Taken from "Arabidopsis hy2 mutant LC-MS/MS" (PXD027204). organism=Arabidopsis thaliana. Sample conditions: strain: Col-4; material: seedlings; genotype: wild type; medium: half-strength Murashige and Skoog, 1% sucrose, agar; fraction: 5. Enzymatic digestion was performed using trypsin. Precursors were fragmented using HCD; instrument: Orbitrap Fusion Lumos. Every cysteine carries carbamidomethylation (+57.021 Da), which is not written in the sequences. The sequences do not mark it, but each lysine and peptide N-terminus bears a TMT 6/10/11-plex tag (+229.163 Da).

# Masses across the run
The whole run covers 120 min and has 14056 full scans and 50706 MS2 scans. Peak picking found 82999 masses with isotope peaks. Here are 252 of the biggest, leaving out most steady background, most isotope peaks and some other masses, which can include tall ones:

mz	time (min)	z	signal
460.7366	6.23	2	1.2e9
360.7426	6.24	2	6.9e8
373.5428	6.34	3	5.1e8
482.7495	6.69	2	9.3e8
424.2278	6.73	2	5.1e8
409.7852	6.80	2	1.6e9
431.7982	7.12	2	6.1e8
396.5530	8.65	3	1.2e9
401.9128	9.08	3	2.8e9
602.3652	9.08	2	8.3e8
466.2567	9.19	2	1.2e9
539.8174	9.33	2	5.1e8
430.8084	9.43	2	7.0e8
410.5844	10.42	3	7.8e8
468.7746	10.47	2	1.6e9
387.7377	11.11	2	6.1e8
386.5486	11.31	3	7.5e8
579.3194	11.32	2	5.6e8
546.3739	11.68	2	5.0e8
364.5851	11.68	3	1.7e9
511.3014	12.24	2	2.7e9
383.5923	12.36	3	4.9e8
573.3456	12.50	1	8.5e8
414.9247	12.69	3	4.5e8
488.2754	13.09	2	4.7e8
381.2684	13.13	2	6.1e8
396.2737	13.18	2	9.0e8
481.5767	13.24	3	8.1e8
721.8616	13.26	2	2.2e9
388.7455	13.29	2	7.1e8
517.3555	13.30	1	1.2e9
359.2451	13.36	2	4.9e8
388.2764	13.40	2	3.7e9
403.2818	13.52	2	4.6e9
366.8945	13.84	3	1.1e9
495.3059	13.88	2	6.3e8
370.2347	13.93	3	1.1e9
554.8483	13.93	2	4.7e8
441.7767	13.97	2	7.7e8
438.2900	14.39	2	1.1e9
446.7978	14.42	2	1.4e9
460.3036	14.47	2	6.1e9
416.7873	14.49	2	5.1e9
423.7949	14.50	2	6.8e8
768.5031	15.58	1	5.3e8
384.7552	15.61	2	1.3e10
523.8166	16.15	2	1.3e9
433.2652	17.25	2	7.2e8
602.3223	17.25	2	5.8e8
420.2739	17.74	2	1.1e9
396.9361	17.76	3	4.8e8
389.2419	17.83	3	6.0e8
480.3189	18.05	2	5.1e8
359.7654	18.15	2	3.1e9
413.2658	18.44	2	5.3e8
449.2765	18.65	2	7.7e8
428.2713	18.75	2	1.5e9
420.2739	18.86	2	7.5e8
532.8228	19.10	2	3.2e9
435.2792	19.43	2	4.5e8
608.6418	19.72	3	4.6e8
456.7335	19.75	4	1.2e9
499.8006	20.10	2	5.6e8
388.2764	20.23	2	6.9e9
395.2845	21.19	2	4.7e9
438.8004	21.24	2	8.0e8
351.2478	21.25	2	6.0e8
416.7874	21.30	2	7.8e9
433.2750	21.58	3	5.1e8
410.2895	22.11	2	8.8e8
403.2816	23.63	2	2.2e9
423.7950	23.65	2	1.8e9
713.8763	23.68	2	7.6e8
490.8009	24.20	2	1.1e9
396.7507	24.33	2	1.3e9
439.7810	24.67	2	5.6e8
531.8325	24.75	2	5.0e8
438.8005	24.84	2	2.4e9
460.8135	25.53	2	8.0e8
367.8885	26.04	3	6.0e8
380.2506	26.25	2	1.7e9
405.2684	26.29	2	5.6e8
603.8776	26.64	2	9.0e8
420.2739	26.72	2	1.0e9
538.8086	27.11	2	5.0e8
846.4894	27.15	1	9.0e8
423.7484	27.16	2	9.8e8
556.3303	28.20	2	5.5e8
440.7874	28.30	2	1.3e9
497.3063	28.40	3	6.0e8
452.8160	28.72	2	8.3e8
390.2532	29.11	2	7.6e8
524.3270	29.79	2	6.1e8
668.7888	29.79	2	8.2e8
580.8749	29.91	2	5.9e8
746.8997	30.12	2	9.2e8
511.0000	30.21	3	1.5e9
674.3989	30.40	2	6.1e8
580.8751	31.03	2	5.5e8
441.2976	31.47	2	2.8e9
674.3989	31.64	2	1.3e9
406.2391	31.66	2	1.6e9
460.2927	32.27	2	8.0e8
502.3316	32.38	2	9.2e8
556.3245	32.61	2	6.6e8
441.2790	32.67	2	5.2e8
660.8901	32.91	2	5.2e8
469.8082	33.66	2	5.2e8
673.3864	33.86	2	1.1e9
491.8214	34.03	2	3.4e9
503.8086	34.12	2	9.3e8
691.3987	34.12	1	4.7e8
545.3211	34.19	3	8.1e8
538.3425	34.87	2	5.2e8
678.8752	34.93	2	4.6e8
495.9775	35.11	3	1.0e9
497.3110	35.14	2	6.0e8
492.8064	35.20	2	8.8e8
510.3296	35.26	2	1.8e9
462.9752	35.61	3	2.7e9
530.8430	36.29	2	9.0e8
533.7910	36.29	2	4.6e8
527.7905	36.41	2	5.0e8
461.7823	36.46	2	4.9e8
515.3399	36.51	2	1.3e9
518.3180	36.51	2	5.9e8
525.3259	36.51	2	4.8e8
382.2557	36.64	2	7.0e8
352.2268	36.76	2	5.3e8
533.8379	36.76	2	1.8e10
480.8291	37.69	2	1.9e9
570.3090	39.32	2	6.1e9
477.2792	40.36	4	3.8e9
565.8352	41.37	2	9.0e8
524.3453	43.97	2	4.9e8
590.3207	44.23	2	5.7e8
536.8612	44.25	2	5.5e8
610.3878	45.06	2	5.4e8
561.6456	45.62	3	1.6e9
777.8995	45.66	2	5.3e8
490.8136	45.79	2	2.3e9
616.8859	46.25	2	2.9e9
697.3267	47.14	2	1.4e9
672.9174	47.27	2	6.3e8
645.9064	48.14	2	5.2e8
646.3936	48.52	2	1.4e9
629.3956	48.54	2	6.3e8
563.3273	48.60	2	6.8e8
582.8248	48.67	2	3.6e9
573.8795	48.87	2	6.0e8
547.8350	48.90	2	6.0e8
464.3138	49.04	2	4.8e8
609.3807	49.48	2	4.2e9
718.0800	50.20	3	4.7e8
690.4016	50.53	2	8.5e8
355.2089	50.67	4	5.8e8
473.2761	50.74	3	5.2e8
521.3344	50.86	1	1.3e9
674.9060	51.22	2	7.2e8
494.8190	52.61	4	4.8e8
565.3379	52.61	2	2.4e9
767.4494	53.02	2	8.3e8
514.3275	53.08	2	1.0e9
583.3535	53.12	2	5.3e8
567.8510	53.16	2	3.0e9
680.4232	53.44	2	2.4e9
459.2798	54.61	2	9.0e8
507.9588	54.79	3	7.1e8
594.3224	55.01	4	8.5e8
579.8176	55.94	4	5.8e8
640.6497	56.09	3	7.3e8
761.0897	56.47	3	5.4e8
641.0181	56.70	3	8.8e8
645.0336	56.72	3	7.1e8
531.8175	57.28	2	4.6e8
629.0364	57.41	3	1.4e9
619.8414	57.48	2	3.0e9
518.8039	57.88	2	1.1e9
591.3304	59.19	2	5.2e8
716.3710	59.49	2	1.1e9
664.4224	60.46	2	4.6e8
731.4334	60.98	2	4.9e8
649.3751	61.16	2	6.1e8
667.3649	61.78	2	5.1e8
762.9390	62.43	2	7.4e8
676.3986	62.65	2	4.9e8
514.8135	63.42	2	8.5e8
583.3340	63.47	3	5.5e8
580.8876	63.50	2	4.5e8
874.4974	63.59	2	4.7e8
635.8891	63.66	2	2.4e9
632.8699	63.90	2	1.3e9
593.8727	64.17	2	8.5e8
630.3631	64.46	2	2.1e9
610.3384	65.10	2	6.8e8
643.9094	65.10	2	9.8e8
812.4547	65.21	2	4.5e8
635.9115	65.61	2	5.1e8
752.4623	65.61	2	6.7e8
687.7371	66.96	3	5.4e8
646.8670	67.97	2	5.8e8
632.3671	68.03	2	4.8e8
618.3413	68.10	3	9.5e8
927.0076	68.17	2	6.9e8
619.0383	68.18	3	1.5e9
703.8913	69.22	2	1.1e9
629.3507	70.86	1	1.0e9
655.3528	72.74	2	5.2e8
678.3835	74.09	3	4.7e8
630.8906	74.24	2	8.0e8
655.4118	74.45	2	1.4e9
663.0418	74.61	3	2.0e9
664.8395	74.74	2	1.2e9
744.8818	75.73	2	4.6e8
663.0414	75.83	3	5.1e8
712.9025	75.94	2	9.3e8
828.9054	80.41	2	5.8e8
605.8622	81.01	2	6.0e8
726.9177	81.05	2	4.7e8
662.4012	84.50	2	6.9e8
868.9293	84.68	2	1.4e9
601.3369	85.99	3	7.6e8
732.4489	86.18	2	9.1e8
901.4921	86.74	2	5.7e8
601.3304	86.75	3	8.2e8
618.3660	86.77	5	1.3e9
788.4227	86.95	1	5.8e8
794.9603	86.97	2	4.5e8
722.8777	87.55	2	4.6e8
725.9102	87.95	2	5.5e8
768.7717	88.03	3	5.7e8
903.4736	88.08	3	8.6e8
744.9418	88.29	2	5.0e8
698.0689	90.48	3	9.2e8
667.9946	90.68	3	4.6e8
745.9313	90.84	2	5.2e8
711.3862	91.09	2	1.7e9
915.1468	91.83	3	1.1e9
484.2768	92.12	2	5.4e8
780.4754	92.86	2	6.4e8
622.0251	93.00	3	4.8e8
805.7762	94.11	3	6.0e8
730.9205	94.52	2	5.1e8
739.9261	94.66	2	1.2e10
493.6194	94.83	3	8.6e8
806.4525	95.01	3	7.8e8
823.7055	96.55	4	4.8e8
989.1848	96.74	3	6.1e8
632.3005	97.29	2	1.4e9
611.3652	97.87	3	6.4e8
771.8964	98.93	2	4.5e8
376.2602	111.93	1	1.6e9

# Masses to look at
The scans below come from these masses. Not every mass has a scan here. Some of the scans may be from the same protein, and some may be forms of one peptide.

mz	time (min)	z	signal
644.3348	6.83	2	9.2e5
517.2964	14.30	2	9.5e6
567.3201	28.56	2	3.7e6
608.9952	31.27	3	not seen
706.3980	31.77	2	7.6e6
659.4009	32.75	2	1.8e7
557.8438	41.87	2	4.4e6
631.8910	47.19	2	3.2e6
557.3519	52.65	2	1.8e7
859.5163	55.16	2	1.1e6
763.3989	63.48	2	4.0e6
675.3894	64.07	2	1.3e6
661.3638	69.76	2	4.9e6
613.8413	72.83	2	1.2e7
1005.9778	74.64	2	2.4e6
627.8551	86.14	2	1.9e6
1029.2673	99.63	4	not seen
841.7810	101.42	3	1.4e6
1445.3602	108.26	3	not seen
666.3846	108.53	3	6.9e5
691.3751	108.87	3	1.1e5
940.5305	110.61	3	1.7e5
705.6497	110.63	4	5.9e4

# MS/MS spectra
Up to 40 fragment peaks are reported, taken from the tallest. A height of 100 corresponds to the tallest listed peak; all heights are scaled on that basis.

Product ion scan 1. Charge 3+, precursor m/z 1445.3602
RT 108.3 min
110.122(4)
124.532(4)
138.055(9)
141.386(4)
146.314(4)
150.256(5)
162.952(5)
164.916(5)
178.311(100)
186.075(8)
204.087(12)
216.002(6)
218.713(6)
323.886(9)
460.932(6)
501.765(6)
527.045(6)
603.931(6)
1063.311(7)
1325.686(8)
Peptide call: unassigned

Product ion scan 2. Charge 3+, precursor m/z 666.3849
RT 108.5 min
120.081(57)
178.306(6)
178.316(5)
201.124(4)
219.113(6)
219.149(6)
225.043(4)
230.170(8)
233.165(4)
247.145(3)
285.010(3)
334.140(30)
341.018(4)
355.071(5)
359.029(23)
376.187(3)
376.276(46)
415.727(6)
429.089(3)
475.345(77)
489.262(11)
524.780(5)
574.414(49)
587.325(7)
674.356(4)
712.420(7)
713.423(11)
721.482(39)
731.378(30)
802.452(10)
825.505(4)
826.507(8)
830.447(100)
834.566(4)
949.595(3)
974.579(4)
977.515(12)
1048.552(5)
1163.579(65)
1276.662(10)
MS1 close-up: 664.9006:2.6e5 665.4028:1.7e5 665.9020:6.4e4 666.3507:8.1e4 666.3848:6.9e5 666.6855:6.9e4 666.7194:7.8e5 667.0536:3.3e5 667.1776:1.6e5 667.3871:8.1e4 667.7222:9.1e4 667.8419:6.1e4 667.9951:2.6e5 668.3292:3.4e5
Peptide call: LEDSGVFADLFVVK
ID confidence: 0.99
Peaks accounted for: y1 +K at 376.28 | y2 +V at 475.35 | y3 +V at 574.41 | y4 +F at 721.48 | y5 +L at 834.57 | y6 +D at 949.60 | b3 +LED at 587.33 | b4 +S at 674.36 | b5 +G at 731.38 | b6 +V at 830.45 | b7 +F at 977.52 | b8 +A at 1048.55 | b9 +D at 1163.58 | b10 +L at 1276.66 | a6 at 802.45 | internal FA at 219.11 | internal VF-CO at 219.15 | internal VF at 247.15 | internal FAD at 334.14 | internal DLF at 376.19 | imm(F) at 120.08 | whole tag at 230.17

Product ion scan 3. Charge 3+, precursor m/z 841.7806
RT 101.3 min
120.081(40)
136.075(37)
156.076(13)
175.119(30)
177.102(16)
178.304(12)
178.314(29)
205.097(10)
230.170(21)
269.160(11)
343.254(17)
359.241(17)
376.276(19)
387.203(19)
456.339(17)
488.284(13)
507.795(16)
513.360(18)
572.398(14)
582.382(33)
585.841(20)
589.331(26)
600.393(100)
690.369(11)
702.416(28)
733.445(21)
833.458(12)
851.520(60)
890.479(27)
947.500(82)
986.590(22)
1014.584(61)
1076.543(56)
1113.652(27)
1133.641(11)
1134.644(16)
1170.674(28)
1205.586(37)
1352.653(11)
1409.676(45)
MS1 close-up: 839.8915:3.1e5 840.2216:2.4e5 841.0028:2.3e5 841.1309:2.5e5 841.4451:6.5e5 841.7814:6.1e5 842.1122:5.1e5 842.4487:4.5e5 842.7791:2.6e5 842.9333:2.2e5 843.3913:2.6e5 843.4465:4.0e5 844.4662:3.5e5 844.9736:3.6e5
Peptide call: none found
Some peaks fit a peptide that may have been co-isolated: LIGSPPGYVGFEEGGMLTEAIR (3+), giving y1 at 175.12 | y3 at 359.24 | b2 at 456.34 | y4 at 488.28 | b3 at 513.36 | y5 at 589.33 | b4 at 600.39 | y6 at 702.42 | y7 at 833.46 | b7 at 851.52 | y8 at 890.48 | y9 at 947.50 | b8 at 1014.58 | y10 at 1076.54 | b9 at 1113.65 | b10 at 1170.67 | y11 at 1205.59 | y12 at 1352.65 | y13 at 1409.68

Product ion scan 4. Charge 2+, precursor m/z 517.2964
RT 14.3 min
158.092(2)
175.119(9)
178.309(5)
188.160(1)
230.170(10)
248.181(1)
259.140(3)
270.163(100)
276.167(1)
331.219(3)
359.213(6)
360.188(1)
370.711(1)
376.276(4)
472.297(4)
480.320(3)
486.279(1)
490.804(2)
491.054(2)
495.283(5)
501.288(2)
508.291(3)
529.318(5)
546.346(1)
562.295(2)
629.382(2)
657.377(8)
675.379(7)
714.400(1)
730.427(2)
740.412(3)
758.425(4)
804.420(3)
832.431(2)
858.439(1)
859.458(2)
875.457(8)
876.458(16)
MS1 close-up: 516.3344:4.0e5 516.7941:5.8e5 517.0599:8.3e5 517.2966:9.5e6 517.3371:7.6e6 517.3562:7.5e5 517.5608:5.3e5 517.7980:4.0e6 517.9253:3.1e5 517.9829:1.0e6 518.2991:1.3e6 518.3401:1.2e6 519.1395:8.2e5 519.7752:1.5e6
Peptide call: ELGQTTR
ID confidence: 0.99
Peaks accounted for: y1 +R at 175.12 | y2 +T at 276.17 | y5 +GQT at 562.30 | y6 +L at 675.38 | b1 +E at 359.21 | b2 +L at 472.30 | b3 +G at 529.32 | b4 +Q at 657.38 | b5 +T at 758.43 | y1-NH3 at 158.09 | y2-NH3 at 259.14 | y3-NH3 at 360.19 | b5-H2O at 740.41 | a1 at 331.22 | a4 at 629.38 | a5 at 730.43 | p-H2O²⁺ at 508.29 | whole tag at 230.17

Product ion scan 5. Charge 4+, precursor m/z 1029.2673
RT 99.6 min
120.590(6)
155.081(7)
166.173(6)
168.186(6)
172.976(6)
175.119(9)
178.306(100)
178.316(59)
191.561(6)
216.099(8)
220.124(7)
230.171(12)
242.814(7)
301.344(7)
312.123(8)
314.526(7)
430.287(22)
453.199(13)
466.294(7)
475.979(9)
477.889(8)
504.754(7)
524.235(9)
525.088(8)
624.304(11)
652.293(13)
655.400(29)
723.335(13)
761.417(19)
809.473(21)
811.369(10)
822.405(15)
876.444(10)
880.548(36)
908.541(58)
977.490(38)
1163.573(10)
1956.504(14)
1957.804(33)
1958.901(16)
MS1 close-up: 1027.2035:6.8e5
Peptide call: no reliable match

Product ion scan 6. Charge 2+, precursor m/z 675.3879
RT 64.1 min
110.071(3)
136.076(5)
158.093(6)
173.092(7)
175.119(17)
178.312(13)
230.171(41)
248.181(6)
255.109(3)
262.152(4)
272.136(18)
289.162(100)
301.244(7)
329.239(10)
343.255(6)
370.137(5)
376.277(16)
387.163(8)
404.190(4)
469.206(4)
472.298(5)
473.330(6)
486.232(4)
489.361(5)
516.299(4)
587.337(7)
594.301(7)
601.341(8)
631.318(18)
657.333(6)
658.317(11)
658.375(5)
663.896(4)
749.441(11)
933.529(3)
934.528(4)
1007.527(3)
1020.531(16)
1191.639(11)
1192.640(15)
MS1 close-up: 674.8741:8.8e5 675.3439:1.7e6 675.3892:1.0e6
Peptide call: IEEMELK
ID confidence: 0.50
Alternative assignments: LEEPFEK, probability 0.15
More than one peptide fits the precursor and some of the fragments.
Peaks accounted for, assuming the first: y1 +K at 376.28 | y2 +L at 489.36 | y4 +ME at 749.44 | y6 +EE at 1007.53 | b1 +I at 343.26 | b2 +E at 472.30 | b3 +E at 601.34 | whole tag at 230.17

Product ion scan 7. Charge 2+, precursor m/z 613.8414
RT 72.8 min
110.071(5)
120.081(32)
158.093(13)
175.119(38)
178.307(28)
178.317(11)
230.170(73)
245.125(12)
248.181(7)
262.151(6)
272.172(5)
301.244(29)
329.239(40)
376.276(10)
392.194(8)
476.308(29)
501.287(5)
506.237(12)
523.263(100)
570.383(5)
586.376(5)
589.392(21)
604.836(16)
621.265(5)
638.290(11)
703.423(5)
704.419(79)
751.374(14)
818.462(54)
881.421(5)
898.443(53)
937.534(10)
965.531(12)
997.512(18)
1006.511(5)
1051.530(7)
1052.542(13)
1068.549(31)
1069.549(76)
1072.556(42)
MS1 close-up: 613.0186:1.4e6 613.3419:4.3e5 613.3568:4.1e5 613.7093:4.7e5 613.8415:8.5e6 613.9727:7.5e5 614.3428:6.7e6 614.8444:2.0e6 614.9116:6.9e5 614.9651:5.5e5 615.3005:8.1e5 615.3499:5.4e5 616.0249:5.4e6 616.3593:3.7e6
Peptide call: VFIDNFSR
ID confidence: 0.99
Peaks accounted for: y1 +R at 175.12 | y2 +S at 262.15 | y4 +NF at 523.26 | y5 +D at 638.29 | y6 +I at 751.37 | y7 +F at 898.44 | b1 +V at 329.24 | b2 +F at 476.31 | b3 +I at 589.39 | b4 +D at 704.42 | b5 +N at 818.46 | b6 +F at 965.53 | y1-NH3 at 158.09 | y2-NH3 at 245.13 | y3-NH3 at 392.19 | y4-NH3 at 506.24 | y5-NH3 at 621.27 | y7-NH3 at 881.42 | a1 at 301.24 | a6 at 937.53 | p-H2O²⁺ at 604.84 | imm(F) at 120.08 | whole tag at 230.17

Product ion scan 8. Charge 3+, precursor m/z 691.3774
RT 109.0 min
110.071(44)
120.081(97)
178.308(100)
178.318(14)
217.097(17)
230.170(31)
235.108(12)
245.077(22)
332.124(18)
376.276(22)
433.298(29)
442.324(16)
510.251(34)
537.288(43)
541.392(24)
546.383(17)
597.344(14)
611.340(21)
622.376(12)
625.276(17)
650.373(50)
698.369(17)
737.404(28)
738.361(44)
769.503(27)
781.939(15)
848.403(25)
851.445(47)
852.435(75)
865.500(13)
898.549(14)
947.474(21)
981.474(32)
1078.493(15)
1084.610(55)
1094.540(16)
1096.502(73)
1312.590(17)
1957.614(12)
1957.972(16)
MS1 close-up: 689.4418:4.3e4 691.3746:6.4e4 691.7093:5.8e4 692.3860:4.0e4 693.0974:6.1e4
Peptide call: VLVLDEADHLLDMGFR
ID confidence: 0.99
Peaks accounted for: y4 at 510.25 | y5 +D at 625.28 | y6 +L at 738.36 | y7 +L at 851.45 | b2 +VL at 442.32 | b3 +V at 541.39 | b5 +LD at 769.50 | b6 +E at 898.55 | b8 +AD at 1084.61 | b9²⁺ +H at 611.34 | b12²⁺ +LLD at 781.94 | imm(H) at 110.07 | imm(F) at 120.08 | whole tag at 230.17

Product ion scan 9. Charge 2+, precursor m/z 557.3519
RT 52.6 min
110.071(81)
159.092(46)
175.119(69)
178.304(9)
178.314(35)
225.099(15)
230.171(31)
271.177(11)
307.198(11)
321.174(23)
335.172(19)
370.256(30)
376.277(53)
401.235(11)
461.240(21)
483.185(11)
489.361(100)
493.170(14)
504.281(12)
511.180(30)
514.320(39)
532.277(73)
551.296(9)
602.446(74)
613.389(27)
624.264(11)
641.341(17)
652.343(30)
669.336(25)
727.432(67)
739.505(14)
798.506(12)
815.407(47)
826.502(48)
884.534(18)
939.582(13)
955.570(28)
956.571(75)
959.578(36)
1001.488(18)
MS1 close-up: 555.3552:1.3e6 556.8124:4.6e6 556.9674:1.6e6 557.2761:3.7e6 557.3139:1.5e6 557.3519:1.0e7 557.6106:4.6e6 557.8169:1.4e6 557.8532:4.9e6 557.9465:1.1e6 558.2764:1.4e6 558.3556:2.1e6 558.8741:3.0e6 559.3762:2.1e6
Peptide call: GNLVNVIR
ID confidence: 0.99
Peaks accounted for: y1 +R at 175.12 | b2 +GN at 401.24 | b3 +L at 514.32 | b4 +V at 613.39 | b5 +N at 727.43 | b6 +V at 826.50 | b7 +I at 939.58 | y2-NH3 at 271.18 | a6 at 798.51 | whole tag at 230.17
Likely also present: CAAHWYTVNYR (3+), giving b2 at 461.24 | b3 at 532.28 | y4 at 551.30 | y5 at 652.34 | b4 at 669.34 | y6 at 815.41 | y7 at 1001.49

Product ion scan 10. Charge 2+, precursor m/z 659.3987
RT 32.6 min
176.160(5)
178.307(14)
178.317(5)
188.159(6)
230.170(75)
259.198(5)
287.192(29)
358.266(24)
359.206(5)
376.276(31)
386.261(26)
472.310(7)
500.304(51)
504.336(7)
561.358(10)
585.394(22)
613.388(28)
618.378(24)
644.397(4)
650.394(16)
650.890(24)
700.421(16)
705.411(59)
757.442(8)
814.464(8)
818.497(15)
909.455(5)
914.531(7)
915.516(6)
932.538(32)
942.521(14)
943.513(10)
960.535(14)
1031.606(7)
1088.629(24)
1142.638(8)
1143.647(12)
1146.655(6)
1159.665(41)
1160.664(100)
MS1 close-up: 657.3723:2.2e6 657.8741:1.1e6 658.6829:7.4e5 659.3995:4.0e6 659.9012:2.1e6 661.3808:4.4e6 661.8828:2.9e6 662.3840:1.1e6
Peptide call: GVNISGGQK
ID confidence: 0.65
Alternative assignments: GVNLSGGQK, probability 0.35
The sequence fits with Ile and with Leu.
Peaks accounted for, assuming the first: y1 +K at 376.28 | y2 +Q at 504.34 | y3 +G at 561.36 | y4 +G at 618.38 | y5 +S at 705.41 | y6 +I at 818.50 | y7 +N at 932.54 | y8 +V at 1031.61 | b1 +G at 287.19 | b2 +V at 386.26 | b3 +N at 500.30 | b4 +I at 613.39 | b5 +S at 700.42 | b6 +G at 757.44 | b7 +G at 814.46 | b8 +Q at 942.52 | y7-H2O at 914.53 | y7-NH3 at 915.52 | a1 at 259.20 | a2 at 358.27 | a3 at 472.31 | a4 at 585.39 | p-H2O²⁺ at 650.39 | p-NH3²⁺ at 650.89 | whole tag at 230.17

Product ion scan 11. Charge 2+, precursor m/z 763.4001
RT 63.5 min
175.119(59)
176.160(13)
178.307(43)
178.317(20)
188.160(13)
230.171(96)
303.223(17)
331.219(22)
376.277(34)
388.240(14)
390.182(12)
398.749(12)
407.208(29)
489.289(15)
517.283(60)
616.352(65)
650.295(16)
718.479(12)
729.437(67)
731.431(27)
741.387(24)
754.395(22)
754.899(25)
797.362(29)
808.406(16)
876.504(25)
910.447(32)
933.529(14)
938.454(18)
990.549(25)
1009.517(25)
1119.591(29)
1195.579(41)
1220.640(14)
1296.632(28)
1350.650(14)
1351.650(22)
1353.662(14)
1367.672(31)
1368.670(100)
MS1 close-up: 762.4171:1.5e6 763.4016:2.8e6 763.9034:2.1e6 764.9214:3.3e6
Peptide call: not identified

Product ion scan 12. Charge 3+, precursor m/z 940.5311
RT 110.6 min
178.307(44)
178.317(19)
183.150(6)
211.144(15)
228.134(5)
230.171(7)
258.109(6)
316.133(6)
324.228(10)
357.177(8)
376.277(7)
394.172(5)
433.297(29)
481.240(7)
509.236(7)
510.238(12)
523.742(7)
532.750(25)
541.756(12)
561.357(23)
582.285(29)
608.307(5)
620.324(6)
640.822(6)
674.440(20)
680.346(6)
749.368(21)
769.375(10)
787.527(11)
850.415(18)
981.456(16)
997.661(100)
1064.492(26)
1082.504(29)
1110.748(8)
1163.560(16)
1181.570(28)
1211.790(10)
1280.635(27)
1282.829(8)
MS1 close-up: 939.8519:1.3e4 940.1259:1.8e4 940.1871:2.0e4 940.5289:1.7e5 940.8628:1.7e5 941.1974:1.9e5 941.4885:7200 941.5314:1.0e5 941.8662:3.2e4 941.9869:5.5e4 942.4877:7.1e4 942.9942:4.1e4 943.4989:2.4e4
Peptide call: DAGFETMTVVQEATLPIILQGK
ID confidence: 0.99
Peaks accounted for: y1 +K at 376.28 | y2 +G at 433.30 | y3 +Q at 561.36 | y4 +L at 674.44 | y5 +I at 787.53 | y7 +PI at 997.66 | y8 +L at 1110.75 | y9 +T at 1211.79 | y10 +A at 1282.83 | b4 at 620.32 | b5 +E at 749.37 | b6 +T at 850.42 | b7 +M at 981.46 | b8 +T at 1082.50 | b9 +V at 1181.57 | b10 +V at 1280.64 | b8-H2O at 1064.49 | b9-H2O at 1163.56 | internal LP-CO at 183.15 | internal LP at 211.14 | internal VQ at 228.13 | internal QE at 258.11 | internal LPI at 324.23 | internal VQE at 357.18 | whole tag at 230.17

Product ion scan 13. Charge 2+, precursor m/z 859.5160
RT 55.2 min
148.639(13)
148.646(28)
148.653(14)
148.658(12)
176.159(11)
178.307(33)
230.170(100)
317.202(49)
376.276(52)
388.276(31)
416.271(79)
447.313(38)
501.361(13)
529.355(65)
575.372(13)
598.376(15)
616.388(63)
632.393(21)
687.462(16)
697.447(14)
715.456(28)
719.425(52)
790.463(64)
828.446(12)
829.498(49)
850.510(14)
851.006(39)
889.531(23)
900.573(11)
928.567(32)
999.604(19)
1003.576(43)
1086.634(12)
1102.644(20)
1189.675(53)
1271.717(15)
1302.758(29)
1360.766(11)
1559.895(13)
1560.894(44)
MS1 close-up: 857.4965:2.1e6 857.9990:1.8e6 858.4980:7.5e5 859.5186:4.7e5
Peptide call: SVISVNVASGQAK
ID confidence: 0.99
Peaks accounted for: y1 +K at 376.28 | y2 +A at 447.31 | y3 +Q at 575.37 | y4 +G at 632.39 | y5 +S at 719.43 | y6 +A at 790.46 | y7 +V at 889.53 | y8 +N at 1003.58 | y9 +V at 1102.64 | y10 +S at 1189.68 | y11 +I at 1302.76 | b1 +S at 317.20 | b2 +V at 416.27 | b3 +I at 529.36 | b4 +S at 616.39 | b5 +V at 715.46 | b6 +N at 829.50 | b7 +V at 928.57 | b8 +A at 999.60 | b9 +S at 1086.63 | b11 +GQ at 1271.72 | b4-H2O at 598.38 | b5-H2O at 697.45 | a2 at 388.28 | a3 at 501.36 | a5 at 687.46 | a7 at 900.57 | p-H2O²⁺ at 850.51 | p-NH3²⁺ at 851.01 | whole tag at 230.17

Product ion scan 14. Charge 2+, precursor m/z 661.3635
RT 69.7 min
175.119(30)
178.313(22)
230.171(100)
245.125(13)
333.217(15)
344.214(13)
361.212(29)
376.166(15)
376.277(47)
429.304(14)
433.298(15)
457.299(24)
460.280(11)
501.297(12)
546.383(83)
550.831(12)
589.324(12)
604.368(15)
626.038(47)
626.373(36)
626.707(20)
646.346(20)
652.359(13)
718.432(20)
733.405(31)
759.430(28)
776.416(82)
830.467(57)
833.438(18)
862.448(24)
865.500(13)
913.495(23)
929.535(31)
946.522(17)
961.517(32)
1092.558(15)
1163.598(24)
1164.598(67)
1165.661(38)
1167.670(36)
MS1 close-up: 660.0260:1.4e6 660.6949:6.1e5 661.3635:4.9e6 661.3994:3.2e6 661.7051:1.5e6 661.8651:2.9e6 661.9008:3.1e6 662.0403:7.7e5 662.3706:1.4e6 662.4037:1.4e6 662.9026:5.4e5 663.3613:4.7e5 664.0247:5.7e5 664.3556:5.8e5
Peptide call: MVEGLAVMSR
ID confidence: 0.99
Peaks accounted for: y1 +R at 175.12 | y7 at 733.41 | y8 +E at 862.45 | y9 +V at 961.52 | b1 +M at 361.21 | b2 +V at 460.28 | b3 +E at 589.32 | b4 +G at 646.35 | b5 +L at 759.43 | b6 +A at 830.47 | b7 +V at 929.54 | y2-NH3 at 245.13 | y3-NH3 at 376.17 | a1 at 333.22 | p-H2O²⁺ at 652.36 | whole tag at 230.17
Likely also present: GGLFGDGIK (2+), giving b2 at 344.21 | y1 at 376.28 | b3 at 457.30 | y3 at 546.38 | b4 at 604.37 | y5 at 718.43 | b6 at 776.42 | b7 at 833.44 | y6 at 865.50 | b8 at 946.52

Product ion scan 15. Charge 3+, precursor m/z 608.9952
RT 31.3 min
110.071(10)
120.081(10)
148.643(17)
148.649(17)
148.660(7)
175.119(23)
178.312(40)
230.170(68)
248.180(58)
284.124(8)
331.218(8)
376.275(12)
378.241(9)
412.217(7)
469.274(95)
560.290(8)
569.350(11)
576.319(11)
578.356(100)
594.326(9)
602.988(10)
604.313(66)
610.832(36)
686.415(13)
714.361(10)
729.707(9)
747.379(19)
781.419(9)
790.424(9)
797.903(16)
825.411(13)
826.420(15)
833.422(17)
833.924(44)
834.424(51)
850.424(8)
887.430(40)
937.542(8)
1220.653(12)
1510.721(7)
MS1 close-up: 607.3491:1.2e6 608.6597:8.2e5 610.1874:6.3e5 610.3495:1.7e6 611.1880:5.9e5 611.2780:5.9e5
Peptide call: TSGEPADSFGNKR as its M+1 isotope
ID confidence: 0.70
Peaks accounted for: y1 +R at 175.12 | y6 at 937.54 | y6²⁺ at 469.27 | y9 +PAD at 1220.65 | y9²⁺ at 610.83 | y12²⁺ +SGE at 747.38 | b1 +T at 331.22 | b4 +SGE at 604.31 | b7 +PAD at 887.43 | y4-NH3 at 686.42 | a4 at 576.32 | p-NH3³⁺ at 602.99 | internal GEP at 284.12 | imm(F) at 120.08 | whole tag at 230.17

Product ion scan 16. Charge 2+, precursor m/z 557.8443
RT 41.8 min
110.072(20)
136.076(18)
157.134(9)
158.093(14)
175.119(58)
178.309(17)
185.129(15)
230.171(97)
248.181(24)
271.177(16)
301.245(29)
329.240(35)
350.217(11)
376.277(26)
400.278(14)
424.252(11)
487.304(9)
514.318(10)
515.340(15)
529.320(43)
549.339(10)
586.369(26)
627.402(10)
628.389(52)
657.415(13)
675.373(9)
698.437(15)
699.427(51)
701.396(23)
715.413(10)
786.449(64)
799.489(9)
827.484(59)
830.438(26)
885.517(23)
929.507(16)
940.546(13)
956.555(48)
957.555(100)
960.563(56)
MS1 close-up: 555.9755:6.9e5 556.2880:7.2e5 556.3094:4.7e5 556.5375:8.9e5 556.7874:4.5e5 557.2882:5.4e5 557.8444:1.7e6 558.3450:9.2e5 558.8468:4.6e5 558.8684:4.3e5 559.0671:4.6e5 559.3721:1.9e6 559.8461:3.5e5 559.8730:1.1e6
Peptide call: VAEVAQIR
ID confidence: 0.99
Peaks accounted for: y1 +R at 175.12 | y4 +AQI at 487.30 | y5 +V at 586.37 | y6 +E at 715.41 | y7 +A at 786.45 | b1 +V at 329.24 | b2 +A at 400.28 | b3 +E at 529.32 | b4 +V at 628.39 | b5 +A at 699.43 | b6 +Q at 827.48 | y1-NH3 at 158.09 | y2-NH3 at 271.18 | a1 at 301.25 | a6 at 799.49 | whole tag at 230.17

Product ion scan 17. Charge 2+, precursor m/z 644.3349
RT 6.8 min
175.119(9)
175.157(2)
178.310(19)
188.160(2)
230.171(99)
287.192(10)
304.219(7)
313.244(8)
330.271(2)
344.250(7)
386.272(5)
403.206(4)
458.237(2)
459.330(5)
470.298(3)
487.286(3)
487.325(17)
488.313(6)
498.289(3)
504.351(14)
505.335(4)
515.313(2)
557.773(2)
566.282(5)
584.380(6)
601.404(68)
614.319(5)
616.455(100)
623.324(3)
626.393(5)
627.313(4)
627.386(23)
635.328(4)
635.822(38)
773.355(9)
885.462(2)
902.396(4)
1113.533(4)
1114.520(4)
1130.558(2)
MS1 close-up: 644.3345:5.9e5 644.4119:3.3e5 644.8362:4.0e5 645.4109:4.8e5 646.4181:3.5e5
Peptide call: REPGSENNR
ID confidence: 0.60
Peaks accounted for: y1 +R at 175.12 | y3 +NN at 403.21 | y7 at 773.36 | y8 +E at 902.40 | b1 +R at 386.27 | b2 +E at 515.31 | b6 at 885.46 | b2-NH3 at 498.29 | a2 at 487.33 | p-H2O²⁺ at 635.33 | p-NH3²⁺ at 635.82 | whole tag at 230.17

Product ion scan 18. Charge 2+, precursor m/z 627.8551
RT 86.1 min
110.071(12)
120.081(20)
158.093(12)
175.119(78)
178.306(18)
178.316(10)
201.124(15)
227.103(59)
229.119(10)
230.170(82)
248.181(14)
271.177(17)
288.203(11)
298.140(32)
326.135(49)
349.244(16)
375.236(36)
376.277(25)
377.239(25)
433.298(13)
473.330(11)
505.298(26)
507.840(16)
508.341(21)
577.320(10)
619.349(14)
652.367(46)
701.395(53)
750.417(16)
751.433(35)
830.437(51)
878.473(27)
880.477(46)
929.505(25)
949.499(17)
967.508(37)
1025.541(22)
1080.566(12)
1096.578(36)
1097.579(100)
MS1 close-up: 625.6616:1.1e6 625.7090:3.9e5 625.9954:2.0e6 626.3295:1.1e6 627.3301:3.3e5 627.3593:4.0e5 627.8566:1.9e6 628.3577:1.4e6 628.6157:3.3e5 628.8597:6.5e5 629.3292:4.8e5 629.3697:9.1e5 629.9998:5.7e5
Peptide call: FQFVESLR
ID confidence: 0.99
Peaks accounted for: y1 +R at 175.12 | y2 +L at 288.20 | y3 +S at 375.24 | y6 +FVE at 750.42 | y7 +Q at 878.47 | b1 +F at 377.24 | b2 +Q at 505.30 | b3 +F at 652.37 | b4 +V at 751.43 | b5 +E at 880.48 | b6 +S at 967.51 | y1-NH3 at 158.09 | y2-NH3 at 271.18 | b6-H2O at 949.50 | a1 at 349.24 | p-NH3²⁺ at 619.35 | internal SL at 201.12 | internal VE at 229.12 | imm(F) at 120.08 | whole tag at 230.17

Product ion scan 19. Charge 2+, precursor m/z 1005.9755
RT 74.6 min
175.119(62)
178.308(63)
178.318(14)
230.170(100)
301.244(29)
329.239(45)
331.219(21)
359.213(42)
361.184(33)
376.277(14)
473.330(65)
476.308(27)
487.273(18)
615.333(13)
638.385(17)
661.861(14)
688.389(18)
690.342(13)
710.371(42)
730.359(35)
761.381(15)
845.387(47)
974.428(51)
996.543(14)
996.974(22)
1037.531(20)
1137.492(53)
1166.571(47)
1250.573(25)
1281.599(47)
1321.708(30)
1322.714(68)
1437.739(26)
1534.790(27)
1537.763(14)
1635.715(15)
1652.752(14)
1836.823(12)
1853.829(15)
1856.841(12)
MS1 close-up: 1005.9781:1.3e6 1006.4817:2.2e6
Peptide call: EQQDDEYLASLEADR
ID confidence: 0.99
Peaks accounted for: y1 +R at 175.12 | y3 +AD at 361.18 | y6 +SLE at 690.34 | y7 +A at 761.38 | y9 +YL at 1037.53 | y10 +E at 1166.57 | y11 +D at 1281.60 | y14 +QQD at 1652.75 | b1 +E at 359.21 | b2 +Q at 487.27 | b3 +Q at 615.33 | b4 +D at 730.36 | b5 +D at 845.39 | b6 +E at 974.43 | b7 +Y at 1137.49 | b8 +L at 1250.57 | b14 at 1836.82 | y14-NH3 at 1635.72 | a1 at 331.22 | p-H2O²⁺ at 996.97 | whole tag at 230.17

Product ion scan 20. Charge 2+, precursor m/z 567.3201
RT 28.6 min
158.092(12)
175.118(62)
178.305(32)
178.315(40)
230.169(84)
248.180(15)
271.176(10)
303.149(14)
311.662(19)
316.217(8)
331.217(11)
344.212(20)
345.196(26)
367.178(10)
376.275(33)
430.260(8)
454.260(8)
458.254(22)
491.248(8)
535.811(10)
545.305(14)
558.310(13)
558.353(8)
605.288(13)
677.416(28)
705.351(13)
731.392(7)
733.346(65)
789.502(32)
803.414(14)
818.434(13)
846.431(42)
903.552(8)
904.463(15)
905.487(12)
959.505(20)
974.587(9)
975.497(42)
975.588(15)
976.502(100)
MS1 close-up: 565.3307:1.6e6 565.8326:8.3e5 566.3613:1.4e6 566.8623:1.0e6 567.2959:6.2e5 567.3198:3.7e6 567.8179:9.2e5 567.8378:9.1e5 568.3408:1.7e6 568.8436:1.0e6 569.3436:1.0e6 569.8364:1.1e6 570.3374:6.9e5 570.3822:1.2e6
Peptide call: TCNQLLR
ID confidence: 0.90
Peaks accounted for: y1 +R at 175.12 | y6 at 803.41 | b1 +T at 331.22 | b2 +C at 491.25 | b3 +N at 605.29 | b4 +Q at 733.35 | b5 +L at 846.43 | b6 +L at 959.51 | y1-NH3 at 158.09 | y2-NH3 at 271.18 | a4 at 705.35 | a5 at 818.43 | p-H2O²⁺ at 558.31 | whole tag at 230.17

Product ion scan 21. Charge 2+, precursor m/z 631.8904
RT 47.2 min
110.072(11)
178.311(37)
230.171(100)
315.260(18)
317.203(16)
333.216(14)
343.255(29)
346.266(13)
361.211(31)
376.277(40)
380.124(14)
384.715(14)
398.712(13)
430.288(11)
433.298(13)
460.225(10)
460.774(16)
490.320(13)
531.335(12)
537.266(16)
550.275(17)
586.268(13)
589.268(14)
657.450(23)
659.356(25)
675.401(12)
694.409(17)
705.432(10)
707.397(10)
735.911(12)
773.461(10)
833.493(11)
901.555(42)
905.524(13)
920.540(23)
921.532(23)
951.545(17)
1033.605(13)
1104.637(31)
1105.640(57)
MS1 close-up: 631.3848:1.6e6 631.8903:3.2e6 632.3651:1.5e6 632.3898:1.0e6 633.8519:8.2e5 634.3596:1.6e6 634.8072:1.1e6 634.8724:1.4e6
Peptide call: SITLENK
ID confidence: 0.90
Peaks accounted for: y1 +K at 376.28 | y2 +N at 490.32 | y5 +TLE at 833.49 | b1 +S at 317.20 | b2 +I at 430.29 | b3 +T at 531.34 | b5 +LE at 773.46 | whole tag at 230.17

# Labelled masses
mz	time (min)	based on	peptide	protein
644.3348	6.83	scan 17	REPGSENNR (uncertain)	RH26, if the peptide is right
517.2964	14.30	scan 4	ELGQTTR	ABCC1
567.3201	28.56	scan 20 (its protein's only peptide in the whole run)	TCNQLLR	THO1 (rests on one peptide)
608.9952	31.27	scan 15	TSGEPADSFGNKR as its M+1 isotope (uncertain)	RH26, if the peptide is right
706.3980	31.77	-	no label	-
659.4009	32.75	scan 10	GVNISGGQK (I or L uncertain)	ABCC1 (or a close relative)
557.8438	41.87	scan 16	VAEVAQIR	GB210
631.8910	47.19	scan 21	SITLENK	ABCC1
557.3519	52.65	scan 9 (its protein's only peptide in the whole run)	GNLVNVIR	BT1 (rests on one peptide)
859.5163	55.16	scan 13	SVISVNVASGQAK	GB210
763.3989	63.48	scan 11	no label	-
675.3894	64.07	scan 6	IEEMELK (uncertain)	-
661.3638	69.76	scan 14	MVEGLAVMSR	ABCC1 (or a close relative)
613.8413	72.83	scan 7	VFIDNFSR	GB210
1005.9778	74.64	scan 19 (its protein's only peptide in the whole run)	EQQDDEYLASLEADR	PUX13 (rests on one peptide)
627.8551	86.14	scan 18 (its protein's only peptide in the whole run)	FQFVESLR	ND4 (rests on one peptide)
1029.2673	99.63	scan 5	no label	-
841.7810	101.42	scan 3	no label	-
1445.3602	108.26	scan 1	no label	-
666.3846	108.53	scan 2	LEDSGVFADLFVVK	GB210
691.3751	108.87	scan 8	VLVLDEADHLLDMGFR	RH26 (or a close relative)
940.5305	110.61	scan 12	DAGFETMTVVQEATLPIILQGK	RH26
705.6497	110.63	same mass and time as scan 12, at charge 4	DAGFETMTVVQEATLPIILQGK	RH26

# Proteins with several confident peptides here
- Scans 2, 7, 13 and 16: 4 peptides of Nuclear pore complex protein GP210 (GB210, F4KHD8). These scans cover residues 113-120, 199-212, 1432-1439 and 1570-1582 of its 1923 residues.
- Scans 4, 10, 14 and 21: 4 peptides of ABC transporter C family member 1 (ABCC1, Q9C8G9). These scans cover residues 737-745, 786-792, 1483-1489 and 1588-1597 of its 1622 residues. 2 of the peptides could also come from a close relative.
- Scans 8 and 12: 2 peptides of DEAD-box ATP-dependent RNA helicase 26 (RH26, Q9FNM7). These scans cover residues 399-420 and 540-555 of its 850 residues. 1 of the peptides could also come from a close relative. Scans 15 and 17 may belong here too.